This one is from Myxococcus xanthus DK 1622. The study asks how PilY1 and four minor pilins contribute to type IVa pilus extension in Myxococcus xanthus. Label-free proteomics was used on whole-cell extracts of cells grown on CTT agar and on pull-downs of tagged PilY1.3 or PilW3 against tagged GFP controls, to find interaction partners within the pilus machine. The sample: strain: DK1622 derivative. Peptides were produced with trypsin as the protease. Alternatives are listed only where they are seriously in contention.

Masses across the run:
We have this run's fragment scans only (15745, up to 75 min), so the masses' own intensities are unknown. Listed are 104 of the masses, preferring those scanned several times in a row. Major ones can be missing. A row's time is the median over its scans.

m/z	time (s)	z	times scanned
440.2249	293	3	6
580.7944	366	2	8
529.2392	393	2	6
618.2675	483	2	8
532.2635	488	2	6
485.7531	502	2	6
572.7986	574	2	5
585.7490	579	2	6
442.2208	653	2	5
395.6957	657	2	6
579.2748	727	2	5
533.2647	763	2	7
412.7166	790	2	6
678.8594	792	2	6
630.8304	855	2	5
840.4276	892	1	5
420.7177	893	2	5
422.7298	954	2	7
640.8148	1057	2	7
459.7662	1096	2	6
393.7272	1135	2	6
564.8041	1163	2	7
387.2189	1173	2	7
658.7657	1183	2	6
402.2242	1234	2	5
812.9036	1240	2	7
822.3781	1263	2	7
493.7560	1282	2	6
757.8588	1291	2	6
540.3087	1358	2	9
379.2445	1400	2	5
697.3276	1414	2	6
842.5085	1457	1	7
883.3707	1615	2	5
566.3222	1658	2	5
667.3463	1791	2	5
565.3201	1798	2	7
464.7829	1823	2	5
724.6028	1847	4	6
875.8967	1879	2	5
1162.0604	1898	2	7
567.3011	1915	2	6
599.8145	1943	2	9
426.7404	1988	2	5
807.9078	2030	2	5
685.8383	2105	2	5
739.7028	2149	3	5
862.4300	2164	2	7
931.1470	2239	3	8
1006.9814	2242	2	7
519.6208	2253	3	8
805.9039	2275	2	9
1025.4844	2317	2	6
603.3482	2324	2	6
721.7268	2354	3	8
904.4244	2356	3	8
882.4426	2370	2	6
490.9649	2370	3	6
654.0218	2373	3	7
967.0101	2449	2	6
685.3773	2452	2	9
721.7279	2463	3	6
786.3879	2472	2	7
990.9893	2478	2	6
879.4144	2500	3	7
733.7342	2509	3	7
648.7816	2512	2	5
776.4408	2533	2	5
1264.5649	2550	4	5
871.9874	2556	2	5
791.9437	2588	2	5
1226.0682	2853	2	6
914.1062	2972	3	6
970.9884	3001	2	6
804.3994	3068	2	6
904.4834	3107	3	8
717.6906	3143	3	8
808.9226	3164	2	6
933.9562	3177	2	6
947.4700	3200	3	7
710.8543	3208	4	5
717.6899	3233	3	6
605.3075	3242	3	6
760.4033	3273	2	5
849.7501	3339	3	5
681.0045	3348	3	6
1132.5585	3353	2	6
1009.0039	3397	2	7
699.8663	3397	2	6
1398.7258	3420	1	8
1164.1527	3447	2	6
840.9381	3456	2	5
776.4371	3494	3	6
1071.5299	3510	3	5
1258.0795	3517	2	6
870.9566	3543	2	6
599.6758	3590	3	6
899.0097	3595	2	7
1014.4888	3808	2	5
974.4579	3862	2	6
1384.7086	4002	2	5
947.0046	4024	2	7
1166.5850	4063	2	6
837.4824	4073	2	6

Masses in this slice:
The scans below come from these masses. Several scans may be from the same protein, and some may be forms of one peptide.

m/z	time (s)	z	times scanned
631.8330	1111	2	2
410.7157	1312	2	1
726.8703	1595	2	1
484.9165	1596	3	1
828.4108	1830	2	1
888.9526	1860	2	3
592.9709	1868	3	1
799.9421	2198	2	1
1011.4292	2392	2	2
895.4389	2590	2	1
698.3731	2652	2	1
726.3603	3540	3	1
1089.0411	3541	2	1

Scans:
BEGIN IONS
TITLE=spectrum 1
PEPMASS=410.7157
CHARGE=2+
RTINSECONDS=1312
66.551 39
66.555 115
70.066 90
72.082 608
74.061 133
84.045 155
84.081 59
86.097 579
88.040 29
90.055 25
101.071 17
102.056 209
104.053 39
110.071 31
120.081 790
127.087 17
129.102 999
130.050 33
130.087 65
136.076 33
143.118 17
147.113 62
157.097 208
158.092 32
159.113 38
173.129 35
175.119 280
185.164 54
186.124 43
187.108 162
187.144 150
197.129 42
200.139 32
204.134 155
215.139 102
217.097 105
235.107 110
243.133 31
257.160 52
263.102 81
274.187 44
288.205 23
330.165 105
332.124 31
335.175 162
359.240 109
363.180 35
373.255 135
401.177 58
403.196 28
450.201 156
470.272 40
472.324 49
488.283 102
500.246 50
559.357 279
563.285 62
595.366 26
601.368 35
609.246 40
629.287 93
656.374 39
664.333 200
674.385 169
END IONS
Fragment matches:
| m/z | ion |
|---|---|
| 147.113 | y1 |
| 204.134 | y2 |
| 335.175 | y3 |
| 450.201 | y4 |
| 563.285 | y5 |
| 664.333 | y6 |
| 157.097 | b2 |
| 130.087 | y1-NH3 |
| 186.124 | y2-H2O |
| 187.108 | y2-NH3 |
| 129.102 | a2 |
| 187.144 | int(TL-CO) |
| 197.129 | int(TL-H2O) |
| 215.139 | int(TL) |
| 330.165 | int(TLD) |
| 72.082 | immonium V |
| 74.061 | immonium T |
| 84.081 | immonium K-NH3 |
| 86.097 | immonium L/I |
| 88.040 | immonium D |
| 104.053 | immonium M |
Hits: {"GVTLDMGK": "99%"}
Source protein: Uncharacterized protein (MXAN_5391, Q1D1D5)
Probably co-isolated: FDSVVVR, charge 2, m/z 411.23; its peaks: y1 175.119, b2 263.102, y2 274.187, y3 373.255, y4 472.324, y5 559.357, y6 674.385

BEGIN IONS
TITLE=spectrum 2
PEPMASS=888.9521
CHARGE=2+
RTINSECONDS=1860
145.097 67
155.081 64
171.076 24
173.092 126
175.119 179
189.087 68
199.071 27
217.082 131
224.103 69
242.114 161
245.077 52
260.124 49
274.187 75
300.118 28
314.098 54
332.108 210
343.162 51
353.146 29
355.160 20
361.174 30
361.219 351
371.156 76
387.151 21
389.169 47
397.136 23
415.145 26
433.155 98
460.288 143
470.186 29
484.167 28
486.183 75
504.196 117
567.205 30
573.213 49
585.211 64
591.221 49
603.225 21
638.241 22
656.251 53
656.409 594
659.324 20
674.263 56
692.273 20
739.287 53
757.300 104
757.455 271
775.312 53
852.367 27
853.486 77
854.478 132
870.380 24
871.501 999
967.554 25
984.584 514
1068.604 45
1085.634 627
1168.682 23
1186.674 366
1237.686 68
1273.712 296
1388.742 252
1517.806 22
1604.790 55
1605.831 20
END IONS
Fragment matches:
| m/z | ion |
|---|---|
| 175.119 | y1 |
| 274.187 | y2 |
| 361.219 | y3 |
| 460.288 | y4 |
| 656.409 | y6 |
| 757.455 | y7 |
| 871.501 | y8 |
| 984.584 | y9 |
| 1085.634 | y10 |
| 1186.674 | y11 |
| 1273.712 | y12 |
| 1388.742 | y13 |
| 173.092 | b2 |
| 260.124 | b3 |
| 389.169 | b4 |
| 504.196 | b5 |
| 591.221 | b6 |
| 692.273 | b7 |
| 853.486 | y8-H2O |
| 854.478 | y8-NH3 |
| 967.554 | y9-NH3 |
| 1068.604 | y10-NH3 |
| 155.081 | b2-H2O |
| 242.114 | b3-H2O |
| 371.156 | b4-H2O |
| 486.183 | b5-H2O |
| 573.213 | b6-H2O |
| 674.263 | b7-H2O |
| 775.312 | b8-H2O |
| 145.097 | a2 |
| 361.174 | a4 |
| 171.076 | int(TS-H2O) |
| 189.087 | int(TS) |
| 199.071 | int(SE-H2O) |
| 217.082 | int(SE) |
| 245.077 | int(ED) |
| 314.098 | int(SED-H2O) |
| 332.108 | int(SED) |
| 433.155 | int(TSED) |
Hits: {"ATSEDSTTINTPVVSVR": "99%"}
Source protein: Lipoprotein (MXAN_4425, Q1D427)

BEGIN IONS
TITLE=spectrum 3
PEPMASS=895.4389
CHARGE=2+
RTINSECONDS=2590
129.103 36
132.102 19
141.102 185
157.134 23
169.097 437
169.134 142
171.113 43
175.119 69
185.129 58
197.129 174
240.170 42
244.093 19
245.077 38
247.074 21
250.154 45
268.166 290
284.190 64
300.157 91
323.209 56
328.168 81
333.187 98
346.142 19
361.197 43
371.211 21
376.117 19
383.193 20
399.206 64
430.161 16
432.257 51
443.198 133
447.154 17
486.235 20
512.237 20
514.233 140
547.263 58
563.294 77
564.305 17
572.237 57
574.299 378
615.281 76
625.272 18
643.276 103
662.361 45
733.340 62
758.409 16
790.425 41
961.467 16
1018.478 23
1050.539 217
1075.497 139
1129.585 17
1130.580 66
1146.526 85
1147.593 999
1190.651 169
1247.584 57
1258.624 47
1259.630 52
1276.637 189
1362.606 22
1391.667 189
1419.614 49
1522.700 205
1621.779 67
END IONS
Fragment matches:
| m/z | ion |
|---|---|
| 175.119 | y1 |
| 333.187 | y3 |
| 432.257 | y4 |
| 563.294 | y5 |
| 662.361 | y6 |
| 790.425 | y7 |
| 1050.539 | y9 |
| 1147.593 | y10 |
| 574.299 | y10++ |
| 1276.637 | y11 |
| 1391.667 | y12 |
| 1522.700 | y13 |
| 1621.779 | y14 |
| 169.097 | b2 |
| 268.166 | b3 |
| 399.206 | b4 |
| 514.233 | b5 |
| 643.276 | b6 |
| 1129.585 | y10-H2O |
| 1258.624 | y11-H2O |
| 250.154 | b3-H2O |
| 141.102 | a2 |
| 240.170 | a3 |
| 371.211 | a4 |
| 486.235 | a5 |
| 615.281 | a6 |
| 169.134 | int(PV-CO) |
| 197.129 | int(PV) |
| 245.077 | int(DE) |
| 247.074 | int(MD) |
| 328.168 | int(PVM) |
| 346.142 | int(VMD) |
| 376.117 | int(MDE) |
| 443.198 | int(PVMD) |
| 572.237 | int(PVMDE) |
| 1259.630 | y11-H2O iso1 |
Hits: {"APVMDEPPYQVMVGTR": "90%"}
Source protein: Uncharacterized protein (MXAN_5391, Q1D1D5)

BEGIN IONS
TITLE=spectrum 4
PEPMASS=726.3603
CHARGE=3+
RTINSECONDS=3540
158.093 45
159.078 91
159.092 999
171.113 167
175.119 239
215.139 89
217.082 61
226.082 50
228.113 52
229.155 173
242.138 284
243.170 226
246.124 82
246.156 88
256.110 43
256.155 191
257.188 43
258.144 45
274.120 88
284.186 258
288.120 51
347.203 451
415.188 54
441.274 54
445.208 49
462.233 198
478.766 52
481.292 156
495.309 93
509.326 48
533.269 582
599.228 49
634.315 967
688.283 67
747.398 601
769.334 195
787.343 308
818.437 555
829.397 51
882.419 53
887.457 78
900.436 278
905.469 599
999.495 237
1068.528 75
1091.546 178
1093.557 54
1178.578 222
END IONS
Fragment matches:
| m/z | ion |
|---|---|
| 175.119 | y1 |
| 246.156 | y2 |
| 347.203 | y3 |
| 462.233 | y4 |
| 533.269 | y5 |
| 634.315 | y6 |
| 747.398 | y7 |
| 818.437 | y8 |
| 905.469 | y9 |
| 1091.546 | y10 |
| 1178.578 | y11 |
| 171.113 | b2 |
| 258.144 | b3 |
| 688.283 | b7 |
| 787.343 | b8 |
| 900.436 | b9 |
| 999.495 | b10 |
| 158.093 | y1-NH3 |
| 445.208 | y4-NH3 |
| 887.457 | y9-H2O |
| 769.334 | b8-H2O |
| 882.419 | b9-H2O |
| 1068.528 | b11-H2O |
| 215.139 | int(LT) |
| 217.082 | int(SE) |
| 246.124 | int(SW-CO) |
| 256.110 | int(SW-H2O) |
| 274.120 | int(SW) |
| 288.120 | int(ASE) |
| 159.092 | immonium W |
Hits: {"VASEGDEVLVSWSALTADTAR": "99%"}
Source protein: Uncharacterized protein (MXAN_5391, Q1D1D5)

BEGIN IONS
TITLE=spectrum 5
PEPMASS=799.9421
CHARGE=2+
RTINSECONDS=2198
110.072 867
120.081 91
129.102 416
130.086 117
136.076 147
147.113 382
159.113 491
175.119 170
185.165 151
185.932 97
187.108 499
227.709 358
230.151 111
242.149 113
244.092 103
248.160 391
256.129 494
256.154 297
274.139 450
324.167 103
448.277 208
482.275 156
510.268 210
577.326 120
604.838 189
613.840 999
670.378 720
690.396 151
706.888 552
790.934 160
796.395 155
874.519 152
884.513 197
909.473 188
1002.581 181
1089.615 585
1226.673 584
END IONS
Fragment matches:
| m/z | ion |
|---|---|
| 147.113 | y1 |
| 248.160 | y2 |
| 448.277 | y4 |
| 577.326 | y5 |
| 690.396 | y6 |
| 874.519 | y8 |
| 1002.581 | y9 |
| 1089.615 | y10 |
| 1226.673 | y11 |
| 613.840 | y11++ |
| 706.888 | y13++ |
| 187.108 | b2 |
| 274.139 | b3 |
| 510.268 | b5 |
| 796.395 | b8 |
| 909.473 | b9 |
| 129.102 | y1-H2O |
| 130.086 | y1-NH3 |
| 230.151 | y2-H2O |
| 604.838 | y11-H2O++ |
| 256.129 | b3-H2O |
| 159.113 | a2 |
| 482.275 | a5 |
| 790.934 | precursor-H2O++ |
| 324.167 | int(SVH) |
| 110.072 | immonium H |
Hits: {"SVSVHSQAIIESLTK": "99%"}
Source protein: Dipeptidyl-peptidase (MXAN_3774, Q1D5W7)

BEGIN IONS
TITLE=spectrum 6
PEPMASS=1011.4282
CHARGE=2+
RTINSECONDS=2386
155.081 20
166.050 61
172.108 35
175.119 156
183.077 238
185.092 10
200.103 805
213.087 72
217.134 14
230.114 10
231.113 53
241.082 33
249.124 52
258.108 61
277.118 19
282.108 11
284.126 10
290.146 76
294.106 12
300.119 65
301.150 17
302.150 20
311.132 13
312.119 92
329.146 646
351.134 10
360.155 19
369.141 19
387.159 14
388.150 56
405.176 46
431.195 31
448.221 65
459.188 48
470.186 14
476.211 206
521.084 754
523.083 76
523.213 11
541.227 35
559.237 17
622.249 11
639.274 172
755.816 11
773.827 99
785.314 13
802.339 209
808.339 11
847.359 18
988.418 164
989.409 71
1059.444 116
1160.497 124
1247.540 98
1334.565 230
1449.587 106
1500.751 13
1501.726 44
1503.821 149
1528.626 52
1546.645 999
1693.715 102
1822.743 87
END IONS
Fragment matches:
| m/z | ion |
|---|---|
| 175.119 | y1 |
| 290.146 | y2 |
| 639.274 | y5 |
| 802.339 | y6 |
| 988.418 | y7 |
| 1059.444 | y8 |
| 1160.497 | y9 |
| 1247.540 | y10 |
| 1334.565 | y11 |
| 1449.587 | y12 |
| 773.827 | y13++ |
| 1693.715 | y14 |
| 847.359 | y14++ |
| 1822.743 | y15 |
| 200.103 | b2 |
| 329.146 | b3 |
| 476.211 | b4 |
| 1546.645 | b13 |
| 622.249 | y5-NH3 |
| 785.314 | y6-NH3 |
| 183.077 | b2-NH3 |
| 311.132 | b3-H2O |
| 312.119 | b3-NH3 |
| 459.188 | b4-NH3 |
| 1528.626 | b13-H2O |
| 172.108 | a2 |
| 301.150 | a3 |
| 448.221 | a4 |
| 185.092 | int(PD-CO) |
| 213.087 | int(PD) |
| 230.114 | int(QE-CO) |
| 249.124 | int(EF-CO) |
| 258.108 | int(QE) |
| 277.118 | int(EF) |
| 282.108 | int(PDS-H2O) |
| 300.119 | int(PDS) |
| 360.155 | int(FPD) |
| 405.176 | int(QEF) |
| 559.237 | int(PDSSTA) |
Hits: {"AQEFPDSSTAWYYGEDR": "99%"}
Source protein: Lipoprotein (MXAN_4425, Q1D427)

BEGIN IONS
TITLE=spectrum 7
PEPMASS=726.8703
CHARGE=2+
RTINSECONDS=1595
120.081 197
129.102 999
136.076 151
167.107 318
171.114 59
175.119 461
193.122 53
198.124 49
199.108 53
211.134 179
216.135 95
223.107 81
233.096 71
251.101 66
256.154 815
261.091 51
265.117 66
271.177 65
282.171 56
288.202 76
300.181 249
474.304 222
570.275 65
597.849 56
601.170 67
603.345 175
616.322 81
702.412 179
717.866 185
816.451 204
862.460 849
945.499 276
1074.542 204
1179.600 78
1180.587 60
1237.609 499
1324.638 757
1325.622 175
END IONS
Fragment matches:
| m/z | ion |
|---|---|
| 175.119 | y1 |
| 288.202 | y2 |
| 474.304 | y4 |
| 603.345 | y5 |
| 702.412 | y6 |
| 816.451 | y7 |
| 945.499 | y8 |
| 1074.542 | y9 |
| 1237.609 | y10 |
| 1324.638 | y11 |
| 216.135 | b2 |
| 271.177 | y2-NH3 |
| 198.124 | b2-H2O |
| 199.108 | b2-NH3 |
| 717.866 | precursor-H2O++ |
| 223.107 | int(SY-CO) |
| 251.101 | int(SY) |
| 136.076 | immonium Y |
Hits: {"KSYEENVESVIR": "99%"}
Source protein: Dipeptidyl-peptidase (MXAN_3774, Q1D5W7)

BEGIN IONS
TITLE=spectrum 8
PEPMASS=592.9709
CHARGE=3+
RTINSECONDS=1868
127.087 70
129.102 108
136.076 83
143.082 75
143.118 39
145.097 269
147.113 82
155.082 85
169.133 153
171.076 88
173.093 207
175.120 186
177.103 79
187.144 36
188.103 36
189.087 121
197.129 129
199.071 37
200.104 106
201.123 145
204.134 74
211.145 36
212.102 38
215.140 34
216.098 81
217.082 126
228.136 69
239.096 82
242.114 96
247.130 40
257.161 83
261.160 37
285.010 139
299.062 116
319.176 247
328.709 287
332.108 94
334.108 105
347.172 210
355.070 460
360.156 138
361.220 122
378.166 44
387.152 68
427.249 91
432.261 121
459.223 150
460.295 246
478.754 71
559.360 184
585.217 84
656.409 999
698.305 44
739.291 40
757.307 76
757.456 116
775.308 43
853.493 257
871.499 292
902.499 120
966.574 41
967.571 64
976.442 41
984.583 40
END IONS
Same neutral mass as scan 2, in a different charge state and at about the same time. Recurring here: that scan's b2, y1, y3, y6, y7, y8 and y9.
Fragment matches:
| m/z | ion |
|---|---|
| 175.120 | y1 |
| 361.220 | y3 |
| 559.360 | y5 |
| 656.409 | y6 |
| 328.709 | y6++ |
| 757.456 | y7 |
| 871.499 | y8 |
| 984.583 | y9 |
| 173.093 | b2 |
| 257.161 | y2-NH3 |
| 853.493 | y8-H2O |
| 427.249 | y8-H2O++ |
| 966.574 | y9-H2O |
| 155.082 | b2-H2O |
| 242.114 | b3-H2O |
| 775.308 | b8-H2O |
| 145.097 | a2 |
| 169.133 | int(PV-CO) |
| 171.076 | int(TS-H2O) |
| 187.144 | int(TI-CO) |
| 188.103 | int(NT-CO) |
| 189.087 | int(TS) |
| 197.129 | int(PV) |
| 199.071 | int(SE-H2O) |
| 215.140 | int(TI) |
| 216.098 | int(NT) |
| 217.082 | int(SE) |
| 228.136 | int(IN) |
| 332.108 | int(SED) |
Hits: {"ATSEDSTTINTPVVSVR": "99%"}
Source protein: Lipoprotein (MXAN_4425, Q1D427)

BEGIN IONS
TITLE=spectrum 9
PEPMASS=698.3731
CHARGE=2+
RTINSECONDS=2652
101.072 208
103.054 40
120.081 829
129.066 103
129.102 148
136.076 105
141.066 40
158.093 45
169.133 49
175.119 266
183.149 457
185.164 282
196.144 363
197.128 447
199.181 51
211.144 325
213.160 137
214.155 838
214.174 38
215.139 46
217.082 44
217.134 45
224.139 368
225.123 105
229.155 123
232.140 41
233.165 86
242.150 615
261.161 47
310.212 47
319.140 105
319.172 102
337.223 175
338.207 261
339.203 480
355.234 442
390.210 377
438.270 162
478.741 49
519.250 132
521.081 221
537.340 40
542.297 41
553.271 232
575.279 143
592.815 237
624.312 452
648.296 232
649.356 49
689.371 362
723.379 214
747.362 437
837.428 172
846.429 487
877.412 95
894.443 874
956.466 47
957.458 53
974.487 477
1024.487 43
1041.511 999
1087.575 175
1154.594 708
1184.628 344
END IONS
Fragment matches:
| m/z | ion |
|---|---|
| 175.119 | y1 |
| 232.140 | y2 |
| 319.172 | y3 |
| 390.210 | y4 |
| 553.271 | y5 |
| 624.312 | y6 |
| 723.379 | y7 |
| 837.428 | y8 |
| 894.443 | y9 |
| 1041.511 | y10 |
| 1154.594 | y11 |
| 242.150 | b2 |
| 355.234 | b3 |
| 158.093 | y1-NH3 |
| 877.412 | y9-NH3 |
| 1024.487 | y10-NH3 |
| 224.139 | b2-H2O |
| 225.123 | b2-NH3 |
| 337.223 | b3-H2O |
| 338.207 | b3-NH3 |
| 542.297 | b5-NH3 |
| 101.072 | a1 |
| 214.155 | a2 |
| 689.371 | precursor-H2O++ |
| 233.165 | int(LF-CO) |
| 261.161 | int(LF) |
| 319.140 | int(FGN) |
| 120.081 | immonium F |
| 136.076 | immonium Y |
Hits: {"QLLFGNVAYASGR": "99%"}
Source protein: Uncharacterized protein (MXAN_5391, Q1D1D5)
Probably co-isolated: VLPLQVVEESQR, charge 2, m/z 698.89; its peaks: b2 213.160, b3 310.212, y4 519.250, y5 648.296, y6 747.362, y7 846.429, y8 974.487, y9 1087.575, y10 1184.628

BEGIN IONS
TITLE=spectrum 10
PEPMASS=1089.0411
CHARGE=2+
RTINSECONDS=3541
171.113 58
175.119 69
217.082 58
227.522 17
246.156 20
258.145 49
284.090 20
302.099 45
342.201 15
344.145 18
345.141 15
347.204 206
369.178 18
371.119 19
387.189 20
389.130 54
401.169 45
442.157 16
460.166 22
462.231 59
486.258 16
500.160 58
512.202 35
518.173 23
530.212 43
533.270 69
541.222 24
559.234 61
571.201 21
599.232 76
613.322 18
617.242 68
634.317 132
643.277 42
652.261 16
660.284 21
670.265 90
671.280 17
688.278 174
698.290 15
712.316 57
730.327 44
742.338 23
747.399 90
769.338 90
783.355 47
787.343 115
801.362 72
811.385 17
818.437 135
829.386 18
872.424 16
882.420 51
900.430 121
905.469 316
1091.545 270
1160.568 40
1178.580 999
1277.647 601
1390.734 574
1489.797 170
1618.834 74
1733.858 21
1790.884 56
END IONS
Same neutral mass as scan 4, at another charge and at about the same time. Shared peaks include that scan's y4, y5, y6, y7, y8, y9, y10 and y11.
Fragment matches:
| m/z | ion |
|---|---|
| 175.119 | y1 |
| 246.156 | y2 |
| 347.204 | y3 |
| 462.231 | y4 |
| 533.270 | y5 |
| 634.317 | y6 |
| 747.399 | y7 |
| 818.437 | y8 |
| 905.469 | y9 |
| 1091.545 | y10 |
| 1178.580 | y11 |
| 1277.647 | y12 |
| 1390.734 | y13 |
| 1489.797 | y14 |
| 1618.834 | y15 |
| 1733.858 | y16 |
| 1790.884 | y17 |
| 171.113 | b2 |
| 258.145 | b3 |
| 387.189 | b4 |
| 559.234 | b6 |
| 688.278 | b7 |
| 787.343 | b8 |
| 900.430 | b9 |
| 1160.568 | y11-H2O |
| 369.178 | b4-H2O |
| 541.222 | b6-H2O |
| 670.265 | b7-H2O |
| 769.338 | b8-H2O |
| 882.420 | b9-H2O |
| 660.284 | a7 |
| 217.082 | int(SE) |
| 302.099 | int(EGD) |
| 342.201 | int(EVL) |
| 344.145 | int(DEV) |
| 345.141 | int(ASEG) |
| 389.130 | int(SEGD) |
| 401.169 | int(GDEV) |
Hits: {"VASEGDEVLVSWSALTADTAR": "99%"}
Source protein: Uncharacterized protein (MXAN_5391, Q1D1D5)

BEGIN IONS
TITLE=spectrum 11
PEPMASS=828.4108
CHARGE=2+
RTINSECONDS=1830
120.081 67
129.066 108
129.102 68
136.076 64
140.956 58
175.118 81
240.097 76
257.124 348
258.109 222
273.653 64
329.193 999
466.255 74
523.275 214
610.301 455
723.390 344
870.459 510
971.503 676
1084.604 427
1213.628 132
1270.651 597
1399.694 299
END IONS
Fragment matches:
| m/z | ion |
|---|---|
| 175.118 | y1 |
| 329.193 | y3 |
| 466.255 | y4 |
| 523.275 | y5 |
| 610.301 | y6 |
| 723.390 | y7 |
| 870.459 | y8 |
| 971.503 | y9 |
| 1213.628 | y11 |
| 1270.651 | y12 |
| 1399.694 | y13 |
| 129.066 | b2 |
| 257.124 | b3 |
| 240.097 | b3-NH3 |
| 258.109 | int(QE) |
| 120.081 | immonium F |
Hits: {"GAQEGELTFISGHPGR": "99%"}
Source protein: Dipeptidyl-peptidase (MXAN_3774, Q1D5W7)

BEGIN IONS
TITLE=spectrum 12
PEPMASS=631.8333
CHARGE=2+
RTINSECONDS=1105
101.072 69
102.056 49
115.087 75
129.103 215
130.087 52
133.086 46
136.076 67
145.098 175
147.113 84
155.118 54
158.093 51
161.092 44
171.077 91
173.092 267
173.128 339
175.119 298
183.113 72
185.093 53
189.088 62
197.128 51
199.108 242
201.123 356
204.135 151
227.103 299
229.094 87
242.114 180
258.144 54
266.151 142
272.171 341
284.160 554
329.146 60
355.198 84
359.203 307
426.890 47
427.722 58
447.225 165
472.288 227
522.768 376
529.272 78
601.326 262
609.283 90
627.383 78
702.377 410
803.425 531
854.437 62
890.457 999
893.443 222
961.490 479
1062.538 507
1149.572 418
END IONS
Fragment matches:
| m/z | ion |
|---|---|
| 175.119 | y1 |
| 272.171 | y2 |
| 359.203 | y3 |
| 472.288 | y4 |
| 601.326 | y5 |
| 702.377 | y6 |
| 803.425 | y7 |
| 890.457 | y8 |
| 961.490 | y9 |
| 1062.538 | y10 |
| 1149.572 | y11 |
| 201.123 | b2 |
| 158.093 | y1-NH3 |
| 522.768 | y10-H2O++ |
| 183.113 | b2-H2O |
| 284.160 | b3-H2O |
| 355.198 | b4-H2O |
| 173.128 | a2 |
| 145.098 | int(TA-CO) |
| 161.092 | int(ST-CO) |
| 171.077 | int(ST-H2O) |
| 173.092 | int(TA) |
| 185.093 | int(SP) |
| 189.088 | int(ST) |
| 102.056 | immonium E |
Hits: {"ISTASTTELSPR": "99%"}
Source protein: Uncharacterized protein (MXAN_5391, Q1D1D5)

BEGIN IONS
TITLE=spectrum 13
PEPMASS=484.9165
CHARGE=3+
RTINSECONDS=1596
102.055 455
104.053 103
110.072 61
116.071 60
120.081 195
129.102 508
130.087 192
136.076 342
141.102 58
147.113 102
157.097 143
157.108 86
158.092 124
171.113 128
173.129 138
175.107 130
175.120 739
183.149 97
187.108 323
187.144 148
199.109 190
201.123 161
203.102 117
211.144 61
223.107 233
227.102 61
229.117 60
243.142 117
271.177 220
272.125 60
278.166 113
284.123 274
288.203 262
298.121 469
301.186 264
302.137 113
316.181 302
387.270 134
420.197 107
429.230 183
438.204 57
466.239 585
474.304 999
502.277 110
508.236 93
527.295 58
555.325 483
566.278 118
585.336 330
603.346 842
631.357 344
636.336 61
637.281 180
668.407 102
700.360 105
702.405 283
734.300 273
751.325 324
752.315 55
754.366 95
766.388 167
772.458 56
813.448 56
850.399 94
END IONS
Same neutral mass as scan 7, in a different charge state and at about the same time. Shared peaks include scan 7's y1, y2, y4, y5 and y6.
Fragment matches:
| m/z | ion |
|---|---|
| 175.120 | y1 |
| 288.203 | y2 |
| 387.270 | y3 |
| 474.304 | y4 |
| 603.346 | y5 |
| 702.405 | y6 |
| 508.236 | b4 |
| 637.281 | b5 |
| 751.325 | b6 |
| 850.399 | b7 |
| 157.108 | y1-H2O |
| 158.092 | y1-NH3 |
| 271.177 | y2-NH3 |
| 585.336 | y5-H2O |
| 199.109 | b2-NH3 |
| 734.300 | b6-NH3 |
| 187.108 | int(SV) |
| 201.123 | int(VE-CO) |
| 229.117 | int(VE) |
| 102.055 | immonium E |
| 136.076 | immonium Y |
Hits: {"KSYEENVESVIR": "99%"}
Source protein: Dipeptidyl-peptidase (MXAN_3774, Q1D5W7)

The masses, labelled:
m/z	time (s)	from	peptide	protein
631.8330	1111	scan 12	ISTASTTELSPR	Uncharacterized protein (Q1D1D5)
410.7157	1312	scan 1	GVTLDMGK	Uncharacterized protein (Q1D1D5)
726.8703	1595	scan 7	KSYEENVESVIR	Dipeptidyl-peptidase (Q1D5W7)
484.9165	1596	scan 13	KSYEENVESVIR	Dipeptidyl-peptidase (Q1D5W7)
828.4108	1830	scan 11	GAQEGELTFISGHPGR	Dipeptidyl-peptidase (Q1D5W7)
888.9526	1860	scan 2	ATSEDSTTINTPVVSVR	Lipoprotein (Q1D427)
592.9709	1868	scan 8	ATSEDSTTINTPVVSVR	Lipoprotein (Q1D427)
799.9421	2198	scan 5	SVSVHSQAIIESLTK	Dipeptidyl-peptidase (Q1D5W7)
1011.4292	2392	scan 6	AQEFPDSSTAWYYGEDR	Lipoprotein (Q1D427)
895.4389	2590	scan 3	APVMDEPPYQVMVGTR	Uncharacterized protein (Q1D1D5)
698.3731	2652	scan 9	QLLFGNVAYASGR	Uncharacterized protein (Q1D1D5)
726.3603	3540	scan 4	VASEGDEVLVSWSALTADTAR	Uncharacterized protein (Q1D1D5)
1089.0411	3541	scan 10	VASEGDEVLVSWSALTADTAR	Uncharacterized protein (Q1D1D5)

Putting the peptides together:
- Scans 1, 3, 4, 9, 10 and 12: 5 peptides of Uncharacterized protein (MXAN_5391, Q1D1D5). These scans cover residues 193-200, 317-349, 377-389 and 397-412 of its 437 residues.
- Scans 2, 6 and 8: 2 peptides of Lipoprotein (MXAN_4425, Q1D427). These scans cover residues 45-61 and 74-90 of its 163 residues.
- Scans 5, 7, 11 and 13: 3 peptides of Dipeptidyl-peptidase (MXAN_3774, Q1D5W7). These scans cover residues 254-269, 532-543 and 673-687 of its 714 residues.